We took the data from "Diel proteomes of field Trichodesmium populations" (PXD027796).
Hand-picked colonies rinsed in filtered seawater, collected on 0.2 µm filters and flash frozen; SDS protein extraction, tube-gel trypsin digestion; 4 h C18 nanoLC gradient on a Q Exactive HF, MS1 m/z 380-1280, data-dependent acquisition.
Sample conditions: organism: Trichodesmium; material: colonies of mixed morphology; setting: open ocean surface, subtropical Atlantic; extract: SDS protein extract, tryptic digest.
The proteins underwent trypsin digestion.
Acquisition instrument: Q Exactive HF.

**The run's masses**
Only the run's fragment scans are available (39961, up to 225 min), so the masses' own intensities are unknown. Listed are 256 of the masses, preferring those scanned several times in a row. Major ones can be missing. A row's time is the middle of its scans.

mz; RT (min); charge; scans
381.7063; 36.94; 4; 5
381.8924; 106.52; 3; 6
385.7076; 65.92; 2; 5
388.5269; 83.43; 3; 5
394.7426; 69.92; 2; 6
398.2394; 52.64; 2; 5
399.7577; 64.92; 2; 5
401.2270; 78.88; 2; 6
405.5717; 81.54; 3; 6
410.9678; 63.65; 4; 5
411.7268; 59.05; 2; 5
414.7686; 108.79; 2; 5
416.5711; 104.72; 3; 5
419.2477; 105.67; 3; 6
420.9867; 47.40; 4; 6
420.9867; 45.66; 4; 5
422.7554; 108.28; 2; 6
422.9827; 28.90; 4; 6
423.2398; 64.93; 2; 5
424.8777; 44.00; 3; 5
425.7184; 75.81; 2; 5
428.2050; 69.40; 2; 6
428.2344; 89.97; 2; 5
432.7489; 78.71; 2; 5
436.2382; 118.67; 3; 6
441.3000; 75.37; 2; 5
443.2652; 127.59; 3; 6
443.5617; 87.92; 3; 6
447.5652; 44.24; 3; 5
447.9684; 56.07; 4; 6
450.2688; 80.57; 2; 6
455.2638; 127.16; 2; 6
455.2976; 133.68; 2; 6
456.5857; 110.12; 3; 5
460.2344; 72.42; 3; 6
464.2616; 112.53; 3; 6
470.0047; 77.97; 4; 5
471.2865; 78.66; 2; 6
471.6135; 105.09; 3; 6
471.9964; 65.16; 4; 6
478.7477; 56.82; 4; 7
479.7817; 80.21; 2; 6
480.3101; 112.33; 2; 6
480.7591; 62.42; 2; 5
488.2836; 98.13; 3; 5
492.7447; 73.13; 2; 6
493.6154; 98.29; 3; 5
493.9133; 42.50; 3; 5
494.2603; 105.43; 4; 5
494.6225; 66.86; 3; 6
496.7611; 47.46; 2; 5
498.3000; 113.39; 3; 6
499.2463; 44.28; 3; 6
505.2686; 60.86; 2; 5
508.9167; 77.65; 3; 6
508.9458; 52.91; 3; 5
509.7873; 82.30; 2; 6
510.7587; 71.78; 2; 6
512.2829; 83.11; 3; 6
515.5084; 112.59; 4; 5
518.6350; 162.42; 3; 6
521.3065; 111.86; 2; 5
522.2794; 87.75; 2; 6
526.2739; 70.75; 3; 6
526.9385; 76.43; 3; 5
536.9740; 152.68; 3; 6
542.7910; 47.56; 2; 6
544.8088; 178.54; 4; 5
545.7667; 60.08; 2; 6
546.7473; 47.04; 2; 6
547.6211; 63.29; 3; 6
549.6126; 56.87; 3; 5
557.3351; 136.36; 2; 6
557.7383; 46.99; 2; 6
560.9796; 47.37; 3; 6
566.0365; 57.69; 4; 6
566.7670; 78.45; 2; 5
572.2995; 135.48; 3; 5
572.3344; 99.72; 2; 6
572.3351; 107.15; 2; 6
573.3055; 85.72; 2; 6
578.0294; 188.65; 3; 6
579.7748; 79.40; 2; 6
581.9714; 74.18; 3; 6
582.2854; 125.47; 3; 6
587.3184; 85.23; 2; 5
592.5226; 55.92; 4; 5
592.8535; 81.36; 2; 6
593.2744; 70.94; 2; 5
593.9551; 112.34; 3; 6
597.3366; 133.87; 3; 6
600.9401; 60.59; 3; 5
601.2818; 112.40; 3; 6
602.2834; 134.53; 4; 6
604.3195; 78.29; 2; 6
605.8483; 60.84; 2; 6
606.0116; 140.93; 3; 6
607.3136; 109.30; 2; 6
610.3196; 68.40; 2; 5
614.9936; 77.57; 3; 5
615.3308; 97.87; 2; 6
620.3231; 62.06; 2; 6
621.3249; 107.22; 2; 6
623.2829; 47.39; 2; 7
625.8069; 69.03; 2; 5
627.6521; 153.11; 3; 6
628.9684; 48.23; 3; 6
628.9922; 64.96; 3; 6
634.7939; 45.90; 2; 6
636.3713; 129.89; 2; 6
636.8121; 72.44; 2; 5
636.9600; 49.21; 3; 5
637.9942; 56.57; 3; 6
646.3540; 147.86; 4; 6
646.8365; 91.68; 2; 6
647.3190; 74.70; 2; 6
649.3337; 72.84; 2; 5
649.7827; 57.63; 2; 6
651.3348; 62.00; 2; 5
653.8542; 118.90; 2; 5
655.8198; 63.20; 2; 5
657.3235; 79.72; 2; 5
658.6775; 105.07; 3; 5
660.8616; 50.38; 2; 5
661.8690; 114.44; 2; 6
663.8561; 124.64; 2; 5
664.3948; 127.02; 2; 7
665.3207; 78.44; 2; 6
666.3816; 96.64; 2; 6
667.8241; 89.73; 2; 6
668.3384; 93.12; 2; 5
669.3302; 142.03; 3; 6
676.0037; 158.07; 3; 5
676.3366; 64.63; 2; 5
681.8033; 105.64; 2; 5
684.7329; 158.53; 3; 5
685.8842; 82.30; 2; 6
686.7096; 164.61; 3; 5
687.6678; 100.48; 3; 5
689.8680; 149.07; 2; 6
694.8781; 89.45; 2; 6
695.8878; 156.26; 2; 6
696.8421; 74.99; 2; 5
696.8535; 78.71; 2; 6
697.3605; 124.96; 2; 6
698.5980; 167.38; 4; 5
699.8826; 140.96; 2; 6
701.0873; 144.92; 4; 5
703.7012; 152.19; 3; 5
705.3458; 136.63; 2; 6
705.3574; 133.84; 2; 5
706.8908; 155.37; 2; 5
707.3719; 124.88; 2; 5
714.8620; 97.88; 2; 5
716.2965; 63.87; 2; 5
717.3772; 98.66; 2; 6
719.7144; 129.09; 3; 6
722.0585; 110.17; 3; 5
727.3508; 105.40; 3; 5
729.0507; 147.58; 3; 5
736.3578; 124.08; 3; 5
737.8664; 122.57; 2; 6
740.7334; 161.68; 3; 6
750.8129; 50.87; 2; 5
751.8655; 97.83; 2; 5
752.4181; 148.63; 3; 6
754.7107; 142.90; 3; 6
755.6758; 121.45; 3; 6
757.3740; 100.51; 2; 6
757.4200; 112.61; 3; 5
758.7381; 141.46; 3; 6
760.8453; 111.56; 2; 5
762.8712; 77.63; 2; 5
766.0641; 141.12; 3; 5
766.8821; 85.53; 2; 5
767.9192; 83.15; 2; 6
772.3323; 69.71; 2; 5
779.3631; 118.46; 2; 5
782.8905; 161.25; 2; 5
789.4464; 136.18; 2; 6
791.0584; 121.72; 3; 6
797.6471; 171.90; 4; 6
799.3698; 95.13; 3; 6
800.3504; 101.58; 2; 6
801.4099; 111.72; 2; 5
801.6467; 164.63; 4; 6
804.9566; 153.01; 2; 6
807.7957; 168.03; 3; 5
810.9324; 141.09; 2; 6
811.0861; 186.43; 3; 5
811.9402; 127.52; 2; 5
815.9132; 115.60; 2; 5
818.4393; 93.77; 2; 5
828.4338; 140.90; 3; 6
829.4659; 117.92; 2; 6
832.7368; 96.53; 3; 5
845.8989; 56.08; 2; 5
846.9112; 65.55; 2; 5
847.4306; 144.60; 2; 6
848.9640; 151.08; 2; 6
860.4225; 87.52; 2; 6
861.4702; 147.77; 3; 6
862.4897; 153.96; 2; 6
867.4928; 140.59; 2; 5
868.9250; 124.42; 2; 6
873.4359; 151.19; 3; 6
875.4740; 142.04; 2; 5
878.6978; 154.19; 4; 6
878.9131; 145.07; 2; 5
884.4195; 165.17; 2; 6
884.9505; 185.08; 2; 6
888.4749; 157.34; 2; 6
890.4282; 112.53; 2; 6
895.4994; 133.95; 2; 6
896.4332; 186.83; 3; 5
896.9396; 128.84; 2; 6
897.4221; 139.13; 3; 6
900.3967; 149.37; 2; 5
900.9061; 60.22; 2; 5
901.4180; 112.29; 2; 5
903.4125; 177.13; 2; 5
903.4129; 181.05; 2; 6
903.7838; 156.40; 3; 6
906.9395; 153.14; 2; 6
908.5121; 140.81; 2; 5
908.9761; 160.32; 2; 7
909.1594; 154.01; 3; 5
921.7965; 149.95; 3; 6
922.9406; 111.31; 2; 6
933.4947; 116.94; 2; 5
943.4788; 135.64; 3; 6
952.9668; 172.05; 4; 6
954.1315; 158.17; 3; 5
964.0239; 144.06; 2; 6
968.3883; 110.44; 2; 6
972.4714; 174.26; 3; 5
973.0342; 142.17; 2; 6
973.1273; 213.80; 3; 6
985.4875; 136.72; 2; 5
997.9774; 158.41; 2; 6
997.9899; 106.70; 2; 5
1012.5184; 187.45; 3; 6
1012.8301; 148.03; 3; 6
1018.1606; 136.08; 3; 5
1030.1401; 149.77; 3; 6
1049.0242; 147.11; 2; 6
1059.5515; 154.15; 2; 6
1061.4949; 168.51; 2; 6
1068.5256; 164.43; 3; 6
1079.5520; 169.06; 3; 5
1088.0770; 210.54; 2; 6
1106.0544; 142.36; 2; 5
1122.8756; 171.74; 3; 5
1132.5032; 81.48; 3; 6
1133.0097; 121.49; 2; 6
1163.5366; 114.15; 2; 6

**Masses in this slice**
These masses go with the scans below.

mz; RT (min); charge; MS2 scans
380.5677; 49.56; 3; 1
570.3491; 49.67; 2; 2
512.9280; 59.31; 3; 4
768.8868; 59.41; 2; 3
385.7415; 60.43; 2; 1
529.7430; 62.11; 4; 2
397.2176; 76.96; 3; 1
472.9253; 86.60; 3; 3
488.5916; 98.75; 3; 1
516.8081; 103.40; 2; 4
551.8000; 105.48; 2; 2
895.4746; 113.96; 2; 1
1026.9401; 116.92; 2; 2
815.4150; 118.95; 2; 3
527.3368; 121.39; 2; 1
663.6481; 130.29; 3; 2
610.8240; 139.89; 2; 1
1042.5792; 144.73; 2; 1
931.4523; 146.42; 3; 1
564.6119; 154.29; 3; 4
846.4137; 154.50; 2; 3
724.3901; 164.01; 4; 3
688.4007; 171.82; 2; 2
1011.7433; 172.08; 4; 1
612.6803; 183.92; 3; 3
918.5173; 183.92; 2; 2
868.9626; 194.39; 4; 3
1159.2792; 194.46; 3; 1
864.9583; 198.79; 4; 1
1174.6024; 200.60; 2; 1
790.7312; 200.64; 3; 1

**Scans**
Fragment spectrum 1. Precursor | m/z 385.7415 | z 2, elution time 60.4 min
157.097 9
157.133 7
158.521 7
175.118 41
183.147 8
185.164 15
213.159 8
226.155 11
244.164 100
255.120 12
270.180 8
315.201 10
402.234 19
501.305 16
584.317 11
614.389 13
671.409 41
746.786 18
Interpreted peaks: 244.16: y2 +PK, 315.20: y3 +A, 402.23: y4 +S, 501.31: y5 +V, 614.39: y6 +L, 671.41: y7 +G, 157.10: b2 +VG, 270.18: b3 +L, 226.16: y2-H2O, 185.16: int. LV-CO, 213.16: int. LV
Best match: VGLVSAPK
Reliability: firm, 99%

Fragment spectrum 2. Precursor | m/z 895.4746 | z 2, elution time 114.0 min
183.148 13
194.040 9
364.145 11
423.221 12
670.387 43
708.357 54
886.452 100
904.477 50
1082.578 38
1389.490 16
Interpreted peaks: 423.22: y3 +FEK, 708.36: y6 +PTS, 904.48: y8 +PV, 670.39: b6, 886.45: b8 +TD, 1082.58: b10 +PV
Best match: VRVTVDTDPVPTSFEK
Reliability: good, 90%

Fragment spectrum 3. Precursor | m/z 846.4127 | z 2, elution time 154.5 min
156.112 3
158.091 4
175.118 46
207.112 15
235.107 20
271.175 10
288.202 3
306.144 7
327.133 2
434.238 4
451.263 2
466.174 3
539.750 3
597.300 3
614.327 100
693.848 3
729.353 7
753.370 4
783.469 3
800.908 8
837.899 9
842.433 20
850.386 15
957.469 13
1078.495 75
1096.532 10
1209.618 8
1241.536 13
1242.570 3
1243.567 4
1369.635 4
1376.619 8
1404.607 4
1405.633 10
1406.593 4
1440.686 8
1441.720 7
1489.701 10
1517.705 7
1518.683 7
Interpreted peaks: 175.12: y1 +R, 288.20: y2 +L, 451.26: y3 +Y, 614.33: y4 +Y, 729.35: y5 +D, 842.43: y6 +L, 957.47: y7 +D, 693.85: y10++ +C[+57.0215]IR, 235.11: b2 +YA, 306.14: b3 +A, 466.17: b4 +C[+57.0215], 850.39: b7 +IRD, 1078.50: b9 +LD, 539.75: b9++, 1404.61: b11 +YY, 1517.71: b12 +L, 158.09: y1-NH3, 271.18: y2-NH3, 434.24: y3-NH3, 597.30: y4-NH3, 1096.53: y8-NH3, 1209.62: y9-NH3, 1440.69: y11-NH3, 207.11: a2, 1376.62: a11, 1489.70: a12, 837.90: parent-NH3++, 327.13: int. YY
Best match: YAAC[+57.0215]IRDLDYYLR
Reliability: firm, 99%

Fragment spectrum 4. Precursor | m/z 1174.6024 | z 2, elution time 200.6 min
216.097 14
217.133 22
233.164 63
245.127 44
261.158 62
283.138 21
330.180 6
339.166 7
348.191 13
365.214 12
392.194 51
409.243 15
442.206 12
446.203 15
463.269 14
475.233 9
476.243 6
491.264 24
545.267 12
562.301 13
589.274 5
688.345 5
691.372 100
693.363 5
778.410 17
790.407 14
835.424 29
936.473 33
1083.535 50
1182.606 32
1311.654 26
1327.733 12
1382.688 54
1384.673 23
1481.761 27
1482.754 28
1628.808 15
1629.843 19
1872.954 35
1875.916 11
Interpreted peaks: 409.24: y3 +YVK, 691.37: y6 +PGQ, 778.41: y7 +S, 835.42: y8 +G, 936.47: y9 +T, 1083.54: y10 +F, 1182.61: y11 +V, 1311.65: y12 +E, 1382.69: y13 +A, 1481.76: y14 +V, 1628.81: y15 +F, 1872.95: y17 +PF, 261.16: b2 +FL, 348.19: b3 +S, 476.24: b4 +Q, 330.18: b3-H2O, 233.16: a2, 216.10: int. SQ, 217.13: int. PF-CO, 245.13: int. PF, 283.14: int. PGQ, 392.19: int. PFF, 446.20: int. PGQY, 491.26: int. PFFV, 545.27: int. PGQYV, 562.30: int. PFFVA, 1482.75: y14 isotope
Best match: FLSQPFFVAEVFTGSPGQYVK
Reliability: firm, 99%

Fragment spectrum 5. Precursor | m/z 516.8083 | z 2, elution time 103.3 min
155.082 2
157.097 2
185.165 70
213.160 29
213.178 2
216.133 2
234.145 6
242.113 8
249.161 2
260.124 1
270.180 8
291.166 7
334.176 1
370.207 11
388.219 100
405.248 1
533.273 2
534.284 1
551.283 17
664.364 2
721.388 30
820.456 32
Interpreted peaks: 234.15: y2 +SK, 291.17: y3 +G, 388.22: y4 +P, 551.28: y5 +Y, 664.36: y6 +L, 721.39: y7 +G, 820.46: y8 +V, 213.16: b2 +VI, 216.13: y2-H2O, 370.21: y4-H2O, 533.27: y5-H2O, 185.17: a2, 155.08: int. PG, 157.10: int. VG, 242.11: int. PGS, 270.18: int. IVG, 334.18: int. GLY
Best match: VIVGLYPGSK
Reliability: firm, 99%

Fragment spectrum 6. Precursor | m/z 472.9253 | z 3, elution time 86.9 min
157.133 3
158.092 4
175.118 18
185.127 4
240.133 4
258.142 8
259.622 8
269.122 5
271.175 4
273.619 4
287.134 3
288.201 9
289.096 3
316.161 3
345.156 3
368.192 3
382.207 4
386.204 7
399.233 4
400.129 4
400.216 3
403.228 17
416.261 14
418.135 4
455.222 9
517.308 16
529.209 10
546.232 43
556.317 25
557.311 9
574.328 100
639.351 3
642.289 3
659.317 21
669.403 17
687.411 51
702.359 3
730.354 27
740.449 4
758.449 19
Interpreted peaks: 175.12: y1 +R, 288.20: y2 +L, 416.26: y3 +Q, 517.31: y4 +T, 574.33: y5 +G, 687.41: y6 +L, 758.45: y7 +A, 258.14: b2 +KE, 386.20: b3 +Q, 546.23: b4 +C[+57.0215], 273.62: b4++, 659.32: b5 +L, 730.35: b6 +A, 158.09: y1-NH3, 271.18: y2-NH3, 399.23: y3-NH3, 556.32: y5-H2O, 669.40: y6-H2O, 240.13: b2-H2O, 368.19: b3-H2O, 529.21: b4-NH3, 642.29: b5-NH3, 702.36: a6, 157.13: int. LA-CO, 185.13: int. LA, 269.12: int. GTQ-H2O, 287.13: int. GTQ, 289.10: int. QC[+57.0215], 345.16: int. C[+57.0215]LA, 400.13: int. EQC[+57.0215]-H2O, 400.22: int. LGTQ, 418.14: int. EQC[+57.0215]
Best match: KEQC[+57.0215]LALGTQLR
Reliability: firm, 99%

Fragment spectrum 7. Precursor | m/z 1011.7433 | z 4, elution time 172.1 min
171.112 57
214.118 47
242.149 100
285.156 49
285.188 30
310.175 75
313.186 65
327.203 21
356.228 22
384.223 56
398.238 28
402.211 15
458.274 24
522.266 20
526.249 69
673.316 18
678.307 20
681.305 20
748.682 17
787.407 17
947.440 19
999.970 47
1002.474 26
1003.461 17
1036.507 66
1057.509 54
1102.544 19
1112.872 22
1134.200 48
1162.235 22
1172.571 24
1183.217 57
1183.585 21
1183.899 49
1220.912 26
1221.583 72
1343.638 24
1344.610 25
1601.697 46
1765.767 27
Interpreted peaks: 522.27: y4, 999.97: y18++, 171.11: b2 +AV, 242.15: b3 +A, 313.19: b4 +A, 384.22: b5 +A, 458.27: y4-CH4SO, 1172.57: b22-H2O++, 356.23: a5, 214.12: int. AAA, 285.16: int. NAV, 327.20: int. AAAL
Best match: AVAAALFNDPNAVEYRNLDSTERFTALNGGEVDM[+15.9949]LSR isolated at M+1
Reliability: tentative, 50%
Close rivals: other (tentative, 50%)

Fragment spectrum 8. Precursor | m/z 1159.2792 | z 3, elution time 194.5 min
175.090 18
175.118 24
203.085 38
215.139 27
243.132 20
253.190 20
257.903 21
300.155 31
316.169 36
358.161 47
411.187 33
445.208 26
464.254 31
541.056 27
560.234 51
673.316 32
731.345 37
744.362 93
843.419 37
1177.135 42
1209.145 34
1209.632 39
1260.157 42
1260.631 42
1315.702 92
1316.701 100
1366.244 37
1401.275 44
Interpreted peaks: 464.25: y4, 203.09: b2 +AM, 316.17: b3 +L, 445.21: b4 +E, 560.23: b5 +D, 673.32: b6 +I, 744.36: b7 +A, 843.42: b8 +V, 175.09: a2, 300.16: int. DIA, 358.16: int. LED
Best match: AMLEDIAVLTGGQVITEDAGLKLESTKLDM[+15.9949]LGK
Reliability: fair, 65%
Close rivals: AMLEDIAVLTGGQVITEDAGLKLENAKLDM[+15.9949]LGK isolated at M+3 (speculative, 15%); AMLEDIAVLTGGQVITEDAGLKLEN[+0.9840]AKLDM[+15.9949]LGK isolated at M+2 (speculative, 5%); other (speculative, 15%)

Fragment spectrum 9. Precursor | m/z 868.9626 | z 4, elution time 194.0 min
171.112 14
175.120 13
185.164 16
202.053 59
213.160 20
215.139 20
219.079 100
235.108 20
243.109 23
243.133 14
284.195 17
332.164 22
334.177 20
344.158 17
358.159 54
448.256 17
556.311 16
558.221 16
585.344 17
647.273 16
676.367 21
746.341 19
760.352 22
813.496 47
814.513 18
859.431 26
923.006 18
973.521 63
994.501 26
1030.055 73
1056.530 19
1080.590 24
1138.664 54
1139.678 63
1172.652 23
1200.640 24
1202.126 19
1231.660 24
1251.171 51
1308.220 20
Interpreted peaks: 448.26: y4, 676.37: y6 +LD, 1231.66: y11, 923.01: y17++, 973.52: y18++ +T, 1030.06: y19++ +I, 1200.64: y23++, 1251.17: y24++ +T, 219.08: b2 +AM[+15.9949], 332.16: b3 +L, 760.35: b7, 859.43: b8 +V, 558.22: b5-H2O, 171.11: int. AV, 185.16: int. VL-CO, 213.16: int. VL, 215.14: int. LT, 243.11: int. GGQ, 243.13: int. LE, 284.20: int. IAV, 344.16: int. TGGQ, 358.16: int. LED
Best match: AM[+15.9949]LEDIAVLTGGQVITEDAGLKLENAKLDMLGK
Reliability: good, 90%

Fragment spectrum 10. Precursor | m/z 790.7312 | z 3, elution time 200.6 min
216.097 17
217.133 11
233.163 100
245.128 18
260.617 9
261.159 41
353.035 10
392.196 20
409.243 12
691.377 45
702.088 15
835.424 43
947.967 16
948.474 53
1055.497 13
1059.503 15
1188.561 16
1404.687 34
Interpreted peaks: 409.24: y3 +YVK, 691.38: y6 +PGQ, 835.42: y8 +GS, 1404.69: y13, 947.97: y17++, 1055.50: y19++ +SQ, 261.16: b2 +FL, 1188.56: b10, 233.16: a2, 216.10: int. SQ, 217.13: int. PF-CO, 245.13: int. PF, 392.20: int. PFF
Best match: FLSQPFFVAEVFTGSPGQYVK, carrying a sodium ion in place of a proton (+21.982 Da) at an undetermined site
Reliability: tentative, 40%
Close rivals: other (tentative, 60%)

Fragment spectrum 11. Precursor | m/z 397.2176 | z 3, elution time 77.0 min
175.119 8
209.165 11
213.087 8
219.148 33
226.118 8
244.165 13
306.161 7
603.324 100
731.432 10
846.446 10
Interpreted peaks: 175.12: y1 +R, 306.16: y2 +M, 603.32: y5 +PVT, 731.43: y6 +K, 846.45: y7 +D, 219.15: a2, 213.09: int. PD
Best match: VFPDKPVTMR
Reliability: firm, 99%

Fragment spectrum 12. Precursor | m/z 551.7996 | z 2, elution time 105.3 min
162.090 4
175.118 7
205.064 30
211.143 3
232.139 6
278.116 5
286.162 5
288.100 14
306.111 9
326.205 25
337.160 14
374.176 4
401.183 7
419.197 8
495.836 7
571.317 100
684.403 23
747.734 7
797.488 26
Interpreted peaks: 175.12: y1 +R, 232.14: y2 +G, 571.32: y5 +PIE, 286.16: y5++, 684.40: y6 +I, 797.49: y7 +L, 205.06: b2 +M[+15.9949]G, 306.11: b3 +T, 419.20: b4 +L, 288.10: b3-H2O, 401.18: b4-H2O, 278.12: a3, 211.14: int. IP
Best match: M[+15.9949]GTLIPIEGR
Reliability: firm, 99%

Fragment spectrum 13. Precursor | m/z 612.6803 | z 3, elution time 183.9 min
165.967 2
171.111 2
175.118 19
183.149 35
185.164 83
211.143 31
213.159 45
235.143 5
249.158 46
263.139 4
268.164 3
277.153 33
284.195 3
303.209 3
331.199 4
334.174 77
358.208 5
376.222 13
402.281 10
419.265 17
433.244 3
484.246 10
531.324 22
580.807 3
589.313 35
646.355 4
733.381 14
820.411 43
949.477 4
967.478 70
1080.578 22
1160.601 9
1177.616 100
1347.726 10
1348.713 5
Interpreted peaks: 175.12: y1 +R, 303.21: y2 +K, 402.28: y3 +V, 531.32: y4 +E, 646.36: y5 +D, 733.38: y6 +S, 820.41: y7 +S, 967.48: y8 +F, 484.25: y8++, 1177.62: y10 +PL, 589.31: y10++, 1347.73: y12 +GL, 213.16: b2 +IV, 376.22: b3 +Y, 949.48: y8-H2O, 1160.60: y10-NH3, 358.21: b3-H2O, 185.16: a2, 171.11: int. LG, 183.15: int. LP-CO, 211.14: int. LP, 235.14: int. VY-CO, 249.16: int. YL-CO, 263.14: int. VY, 268.16: int. GLP, 277.15: int. YL, 284.20: int. LGL, 334.17: int. YLG, 433.24: int. VYLG
Best match: IVYLGLPLFSSDEVKR
Reliability: firm, 99%

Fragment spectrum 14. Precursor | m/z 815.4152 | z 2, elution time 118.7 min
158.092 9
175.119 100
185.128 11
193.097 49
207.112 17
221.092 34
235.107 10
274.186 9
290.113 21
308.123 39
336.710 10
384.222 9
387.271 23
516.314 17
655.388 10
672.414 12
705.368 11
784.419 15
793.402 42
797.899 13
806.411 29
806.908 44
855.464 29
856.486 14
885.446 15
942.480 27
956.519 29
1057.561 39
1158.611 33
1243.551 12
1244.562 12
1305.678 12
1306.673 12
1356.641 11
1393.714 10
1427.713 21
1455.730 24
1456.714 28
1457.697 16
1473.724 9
Interpreted peaks: 175.12: y1 +R, 274.19: y2 +V, 387.27: y3 +I, 516.31: y4 +E, 672.41: y5 +R, 705.37: y12++, 221.09: b2 +GY, 308.12: b3 +S, 1243.55: b11, 1356.64: b12 +I, 158.09: y1-NH3, 655.39: y5-NH3, 855.46: y7-NH3, 956.52: y8-NH3, 1057.56: y9-NH3, 1158.61: y10-NH3, 1305.68: y11-NH3, 290.11: b3-H2O, 193.10: a2, 806.41: parent-H2O++, 806.91: parent-NH3++, 207.11: int. SF-CO, 235.11: int. SF, 1244.56: b11 isotope, 1306.67: y11-NH3 isotope
Best match: GYSFTTTAEREIVR
Reliability: good, 90%

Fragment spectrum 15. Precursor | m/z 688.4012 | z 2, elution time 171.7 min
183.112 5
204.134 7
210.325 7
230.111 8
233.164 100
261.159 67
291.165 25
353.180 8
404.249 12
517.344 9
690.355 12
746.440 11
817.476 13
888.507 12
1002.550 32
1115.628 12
Interpreted peaks: 204.13: y2 +GK, 291.17: y3 +S, 404.25: y4 +L, 746.44: y7 +TQI, 817.48: y8 +A, 888.51: y9 +A, 1002.55: y10 +N, 1115.63: y11 +L, 261.16: b2 +IF, 233.16: a2, 230.11: int. TQ
Best match: IFLNAATQILSGK
Reliability: firm, 99%

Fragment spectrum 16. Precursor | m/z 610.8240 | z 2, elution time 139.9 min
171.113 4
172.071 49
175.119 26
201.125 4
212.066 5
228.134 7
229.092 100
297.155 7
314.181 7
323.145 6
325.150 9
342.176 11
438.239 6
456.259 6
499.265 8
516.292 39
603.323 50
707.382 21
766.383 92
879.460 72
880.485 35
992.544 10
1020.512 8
Interpreted peaks: 175.12: y1 +R, 516.29: y4 +PPF, 603.32: y5 +S, 766.38: y6 +Y, 879.46: y7 +L, 992.54: y8 +L, 172.07: b2 +NG, 229.09: b3 +G, 342.18: b4 +L, 499.27: y4-NH3, 212.07: b3-NH3, 325.15: b4-NH3, 438.24: b5-NH3, 314.18: a4, 171.11: int. GL, 228.13: int. GGL
Best match: NGGLLYSPPFR
Reliability: firm, 99%

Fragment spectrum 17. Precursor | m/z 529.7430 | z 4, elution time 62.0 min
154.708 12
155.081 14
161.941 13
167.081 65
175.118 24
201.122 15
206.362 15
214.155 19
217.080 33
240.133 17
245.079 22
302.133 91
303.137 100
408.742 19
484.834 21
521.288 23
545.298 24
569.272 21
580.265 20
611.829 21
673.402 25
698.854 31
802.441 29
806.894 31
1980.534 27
Interpreted peaks: -
Best match: unassigned

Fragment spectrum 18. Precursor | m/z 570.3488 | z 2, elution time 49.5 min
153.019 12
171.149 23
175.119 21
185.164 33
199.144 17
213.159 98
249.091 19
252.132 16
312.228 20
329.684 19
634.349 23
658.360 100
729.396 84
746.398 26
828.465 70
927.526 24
Interpreted peaks: 175.12: y1 +R, 658.36: y6, 329.68: y6++, 729.40: y7 +A, 828.47: y8 +V, 927.53: y9 +V, 213.16: b2 +VL, 312.23: b3 +V, 185.16: a2, 171.15: int. VV-CO, 199.14: int. VV
Best match: VLVVAPNSGKR
Reliability: firm, 99%

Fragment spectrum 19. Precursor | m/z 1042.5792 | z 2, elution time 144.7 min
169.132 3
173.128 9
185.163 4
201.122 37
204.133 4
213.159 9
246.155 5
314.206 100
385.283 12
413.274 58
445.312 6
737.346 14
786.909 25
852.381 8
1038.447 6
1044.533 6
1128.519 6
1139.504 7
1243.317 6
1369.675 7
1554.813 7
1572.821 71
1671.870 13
Interpreted peaks: 204.13: y2 +GK, 445.31: y4 +LK, 1572.82: y15, 786.91: y15++, 1671.87: y16 +V, 201.12: b2 +SI, 314.21: b3 +L, 413.27: b4 +V, 1554.81: y15-H2O, 173.13: a2, 185.16: int. LV-CO, 213.16: int. LV
Best match: SILVVPGDSTVQSIQDLKGK
Reliability: good, 90%

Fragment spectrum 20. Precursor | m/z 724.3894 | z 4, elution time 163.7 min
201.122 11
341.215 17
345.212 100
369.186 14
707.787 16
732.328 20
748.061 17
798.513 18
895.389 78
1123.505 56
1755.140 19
Interpreted peaks: 345.21: y3 +PTK, 798.51: y7, 369.19: b3 +RPD, 732.33: b6 +FES, 895.39: b7 +Y, 1123.51: b9 +ID, 341.22: int. VIQ
Best match: RPDFESYIDPQKVHADVVIQVLPTK
Reliability: good, 90%

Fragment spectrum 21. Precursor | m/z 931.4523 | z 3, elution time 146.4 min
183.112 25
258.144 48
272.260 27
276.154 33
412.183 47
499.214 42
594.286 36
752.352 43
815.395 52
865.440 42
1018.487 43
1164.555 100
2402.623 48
Interpreted peaks: 276.15: y2 +EK, 752.35: y6, 865.44: y7 +L, 412.18: b5, 499.21: b6 +S, 1164.56: b11, 258.14: y2-H2O, 594.29: b7-H2O, 183.11: a2
Best match: [-17.0265]-QVSGGSLNKYFPSSSGGYKLNYAQEK
Reliability: tentative, 60%
Close rivals: other (tentative, 40%)

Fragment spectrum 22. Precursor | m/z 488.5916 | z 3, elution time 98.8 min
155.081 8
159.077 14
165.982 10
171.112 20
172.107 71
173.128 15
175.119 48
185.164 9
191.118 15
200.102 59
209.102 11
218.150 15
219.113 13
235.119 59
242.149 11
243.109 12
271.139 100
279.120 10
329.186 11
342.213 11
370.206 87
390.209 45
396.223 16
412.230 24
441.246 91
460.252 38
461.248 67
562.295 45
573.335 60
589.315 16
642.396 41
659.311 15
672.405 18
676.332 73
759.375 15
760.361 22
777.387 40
Interpreted peaks: 175.12: y1 +R, 390.21: y3 +SQ, 461.25: y4 +A, 562.30: y5 +T, 676.33: y6 +N, 777.39: y7 +T, 200.10: b2 +[+57.0215]-AA, 271.14: b3 +A, 370.21: b4 +V, 441.25: b5 +A, 659.31: y6-NH3, 759.38: y7-H2O, 760.36: y7-NH3, 172.11: a2, 342.21: a4, 159.08: int. AS, 171.11: int. AV, 191.12: int. AF-CO, 219.11: int. AF, 242.15: int. AAV
Best match: [+57.0215]-AAAVAFVTNTASQR
Reliability: fair, 75%
Close rivals: other (speculative, 25%)

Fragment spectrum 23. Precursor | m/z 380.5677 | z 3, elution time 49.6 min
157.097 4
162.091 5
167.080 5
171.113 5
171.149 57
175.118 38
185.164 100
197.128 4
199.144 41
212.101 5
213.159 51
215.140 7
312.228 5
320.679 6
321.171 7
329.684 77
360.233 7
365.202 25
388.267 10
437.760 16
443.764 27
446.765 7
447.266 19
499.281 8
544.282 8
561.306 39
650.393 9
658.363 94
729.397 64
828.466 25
Same neutral mass as scan 18, in a different charge state and at about the same time. Recurring here: that scan's b2, b3, y1, y6, y6++, y7 and y8.
Interpreted peaks: 175.12: y1 +R, 360.23: y3 +GK, 447.27: y4 +S, 561.31: y5 +N, 658.36: y6 +P, 329.68: y6++, 729.40: y7 +A, 365.20: y7++, 828.47: y8 +V, 213.16: b2 +VL, 312.23: b3 +V, 544.28: y5-NH3, 320.68: y6-H2O++, 321.17: y6-NH3++, 185.16: a2, 171.11: int. VA, 171.15: int. VV-CO, 199.14: int. VV, 212.10: int. PN
Best match: VLVVAPNSGKR
Reliability: firm, 99%

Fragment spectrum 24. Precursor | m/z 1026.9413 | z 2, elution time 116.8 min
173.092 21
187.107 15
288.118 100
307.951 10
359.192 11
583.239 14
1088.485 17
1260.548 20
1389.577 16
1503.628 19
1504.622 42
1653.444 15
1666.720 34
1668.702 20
Interpreted peaks: 1088.49: y9, 1260.55: y11 +GD, 1389.58: y12 +E, 1503.63: y13 +N, 1666.72: y14 +Y, 173.09: b2 +TA, 288.12: b3 +D
Best match: TADVYNEGDYRLNTGSYD
Reliability: good, 90%

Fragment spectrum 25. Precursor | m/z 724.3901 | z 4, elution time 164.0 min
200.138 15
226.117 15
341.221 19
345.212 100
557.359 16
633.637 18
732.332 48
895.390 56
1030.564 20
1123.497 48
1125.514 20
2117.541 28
The same precursor as scan 20 and at about the same time. The peaks in common include scan 20's b6, b7, b9 and y3.
Interpreted peaks: 345.21: y3 +PTK, 557.36: y5 +VL, 732.33: b6, 895.39: b7 +Y, 1123.50: b9 +ID, 633.64: b16+++, 226.12: int. PQ
Best match: RPDFESYIDPQKVHADVVIQVLPTK
Reliability: good, 90%

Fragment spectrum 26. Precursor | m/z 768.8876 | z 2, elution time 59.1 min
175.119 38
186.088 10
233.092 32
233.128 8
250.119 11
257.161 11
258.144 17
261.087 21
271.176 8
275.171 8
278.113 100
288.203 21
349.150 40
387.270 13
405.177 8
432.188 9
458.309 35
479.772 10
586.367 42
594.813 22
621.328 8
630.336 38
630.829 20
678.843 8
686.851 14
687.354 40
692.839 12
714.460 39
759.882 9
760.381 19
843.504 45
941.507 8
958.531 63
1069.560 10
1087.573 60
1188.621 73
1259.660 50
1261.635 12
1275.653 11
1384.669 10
Interpreted peaks: 275.17: y2 +QK, 1188.62: y12, 594.81: y12++, 1275.65: y13 +S, 686.85: y14++ +P, 405.18: b4, 257.16: y2-H2O, 258.14: y2-NH3, 233.13: a2, 759.88: parent-NH3++, 687.35: y14++ isotope, 760.38: parent-NH3++ isotope
Best match: YPSGSGKDIGAEVQK isolated at M+1
Reliability: fair, 75%
Close rivals: other (speculative, 25%)

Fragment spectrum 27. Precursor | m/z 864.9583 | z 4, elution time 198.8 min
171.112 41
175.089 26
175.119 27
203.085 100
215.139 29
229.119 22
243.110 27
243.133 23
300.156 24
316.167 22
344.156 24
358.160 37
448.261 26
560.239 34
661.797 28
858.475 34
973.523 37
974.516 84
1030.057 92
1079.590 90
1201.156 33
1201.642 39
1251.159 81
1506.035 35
Against scan 9, this peptide measures about 16.02 Da lighter. The peaks in common include scan 9's y4, y18++, y19++ and y24++.
Interpreted peaks: 448.26: y4, 858.48: y16++, 973.52: y18++ +TE, 1030.06: y19++ +I, 1079.59: y20++ +V, 1251.16: y24++, 203.09: b2 +AM, 316.17: b3 +L, 560.24: b5 +ED, 175.09: a2, 171.11: int. AV, 215.14: int. LT, 229.12: int. DI, 243.11: int. GGQ, 243.13: int. LE, 300.16: int. DIA, 344.16: int. TGGQ, 358.16: int. LED
Best match: AMLEDIAVLTGGQVITEDAGLKLENAKLDMLGK
Reliability: good, 90%

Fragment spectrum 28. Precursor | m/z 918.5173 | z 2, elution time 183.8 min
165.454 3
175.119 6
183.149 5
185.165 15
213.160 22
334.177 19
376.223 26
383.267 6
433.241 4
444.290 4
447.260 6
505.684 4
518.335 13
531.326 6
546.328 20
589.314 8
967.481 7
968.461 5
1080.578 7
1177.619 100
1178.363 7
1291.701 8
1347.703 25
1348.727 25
Same neutral mass as scan 13, at another charge and at about the same time. The peaks in common include scan 13's b2, b3, y1, y4, y8, y10 and y10++.
Interpreted peaks: 175.12: y1 +R, 531.33: y4 +EVK, 967.48: y8, 1080.58: y9 +L, 1177.62: y10 +P, 589.31: y10++, 213.16: b2 +IV, 376.22: b3 +Y, 546.33: b5 +LG, 185.17: a2, 518.34: a5, 334.18: int. YLG, 433.24: int. VYLG, 447.26: int. YLGL
Best match: IVYLGLPLFSSDEVKR
Reliability: firm, 99%

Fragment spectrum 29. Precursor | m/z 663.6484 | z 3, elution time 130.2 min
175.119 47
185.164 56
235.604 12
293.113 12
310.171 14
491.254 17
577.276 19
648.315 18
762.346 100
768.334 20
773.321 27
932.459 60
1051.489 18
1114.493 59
Interpreted peaks: 175.12: y1 +R, 577.28: y4 +C[+57.0215]LE, 648.32: y5 +A, 932.46: y8 +GLN, 768.33: b6, 1114.49: b10, 293.11: int. YE
Best match: AM[+15.9949]TRYEFAAGLNAC[+57.0215]LER
Reliability: good, 90%

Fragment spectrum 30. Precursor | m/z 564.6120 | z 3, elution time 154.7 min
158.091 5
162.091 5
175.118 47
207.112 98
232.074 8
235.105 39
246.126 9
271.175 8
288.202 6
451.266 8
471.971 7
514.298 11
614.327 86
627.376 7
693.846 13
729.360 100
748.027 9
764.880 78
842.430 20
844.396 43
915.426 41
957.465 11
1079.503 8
Same neutral mass as scan 3, in a different charge state and at about the same time. The peaks in common include that scan's y1, y2, y3, y4, y5, y6, y7 and y10++.
Interpreted peaks: 175.12: y1 +R, 288.20: y2 +L, 451.27: y3 +Y, 614.33: y4 +Y, 729.36: y5 +D, 842.43: y6 +L, 957.47: y7 +D, 693.85: y10++ +C[+57.0215]IR, 764.88: y12++ +AA, 235.11: b2 +YA, 158.09: y1-NH3, 271.18: y2-NH3, 207.11: a2, 232.07: int. AC[+57.0215]
Best match: YAAC[+57.0215]IRDLDYYLR
Reliability: firm, 99%

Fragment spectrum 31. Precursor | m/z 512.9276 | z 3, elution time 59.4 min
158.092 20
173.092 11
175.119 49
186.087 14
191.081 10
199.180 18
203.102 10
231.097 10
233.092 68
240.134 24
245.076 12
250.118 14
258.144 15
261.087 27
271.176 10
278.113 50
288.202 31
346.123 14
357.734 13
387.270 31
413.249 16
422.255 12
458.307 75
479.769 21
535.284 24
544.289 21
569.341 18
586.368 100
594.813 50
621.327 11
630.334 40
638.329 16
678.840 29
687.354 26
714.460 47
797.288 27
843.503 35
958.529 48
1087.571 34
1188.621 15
Interpreted peaks: 1188.62: y12, 594.81: y12++, 638.33: y13++ +S, 258.14: y2-NH3
Best match: YPSGSGKDIGAEVQK isolated at M+1
Reliability: tentative, 60%
Close rivals: other (tentative, 40%)

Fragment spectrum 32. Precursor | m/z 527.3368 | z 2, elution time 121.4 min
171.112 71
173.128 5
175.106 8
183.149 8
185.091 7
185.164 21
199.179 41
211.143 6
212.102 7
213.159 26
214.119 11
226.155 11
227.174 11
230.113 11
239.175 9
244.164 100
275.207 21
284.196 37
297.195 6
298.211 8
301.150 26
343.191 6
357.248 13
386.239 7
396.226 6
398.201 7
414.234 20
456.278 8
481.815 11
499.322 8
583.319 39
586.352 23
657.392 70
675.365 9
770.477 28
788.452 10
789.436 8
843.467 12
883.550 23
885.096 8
Interpreted peaks: 244.16: y2 +PK, 357.25: y3 +L, 499.32: y5 +AA, 586.35: y6 +S, 657.39: y7 +A, 770.48: y8 +L, 883.55: y9 +L, 171.11: b2 +AV, 284.20: b3 +L, 226.16: y2-H2O, 183.15: int. LP-CO, 185.16: int. VL-CO, 199.18: int. LL-CO, 211.14: int. LP, 212.10: int. ASA-H2O, 213.16: int. VL, 227.17: int. LL, 230.11: int. ASA, 298.21: int. LLA, 301.15: int. ASAA
Best match: AVLLASAALPK
Reliability: firm, 99%

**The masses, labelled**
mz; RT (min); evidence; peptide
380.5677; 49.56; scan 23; VLVVAPNSGKR
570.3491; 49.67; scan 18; VLVVAPNSGKR
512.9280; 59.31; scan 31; YPSGSGKDIGAEVQK isolated at M+1 (uncertain)
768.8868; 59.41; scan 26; YPSGSGKDIGAEVQK isolated at M+1 (uncertain)
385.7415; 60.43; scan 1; VGLVSAPK
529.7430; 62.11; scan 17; unknown
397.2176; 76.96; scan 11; VFPDKPVTMR
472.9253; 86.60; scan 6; KEQC[+57.0215]LALGTQLR
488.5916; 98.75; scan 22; [+57.0215]-AAAVAFVTNTASQR (uncertain)
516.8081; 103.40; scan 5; VIVGLYPGSK
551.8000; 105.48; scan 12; M[+15.9949]GTLIPIEGR
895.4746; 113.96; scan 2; VRVTVDTDPVPTSFEK
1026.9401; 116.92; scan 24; TADVYNEGDYRLNTGSYD
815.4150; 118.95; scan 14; GYSFTTTAEREIVR
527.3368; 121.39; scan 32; AVLLASAALPK
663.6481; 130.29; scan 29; AM[+15.9949]TRYEFAAGLNAC[+57.0215]LER
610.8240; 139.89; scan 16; NGGLLYSPPFR
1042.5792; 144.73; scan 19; SILVVPGDSTVQSIQDLKGK
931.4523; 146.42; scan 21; [-17.0265]-QVSGGSLNKYFPSSSGGYKLNYAQEK (uncertain)
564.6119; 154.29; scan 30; YAAC[+57.0215]IRDLDYYLR
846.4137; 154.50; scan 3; YAAC[+57.0215]IRDLDYYLR
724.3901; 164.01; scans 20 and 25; RPDFESYIDPQKVHADVVIQVLPTK
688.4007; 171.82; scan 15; IFLNAATQILSGK
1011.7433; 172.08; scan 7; AVAAALFNDPNAVEYRNLDSTERFTALNGGEVDM[+15.9949]LSR isolated at M+1 (only a guess)
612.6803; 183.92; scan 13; IVYLGLPLFSSDEVKR
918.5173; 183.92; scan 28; IVYLGLPLFSSDEVKR
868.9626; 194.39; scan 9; AM[+15.9949]LEDIAVLTGGQVITEDAGLKLENAKLDMLGK
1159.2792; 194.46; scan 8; AMLEDIAVLTGGQVITEDAGLKLESTKLDM[+15.9949]LGK (uncertain)
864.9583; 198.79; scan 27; AMLEDIAVLTGGQVITEDAGLKLENAKLDMLGK
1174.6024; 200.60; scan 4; FLSQPFFVAEVFTGSPGQYVK
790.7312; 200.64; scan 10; FLSQPFFVAEVFTGSPGQYVK plus a sodium ion in place of a proton (+21.982 Da), site not determined (only a guess)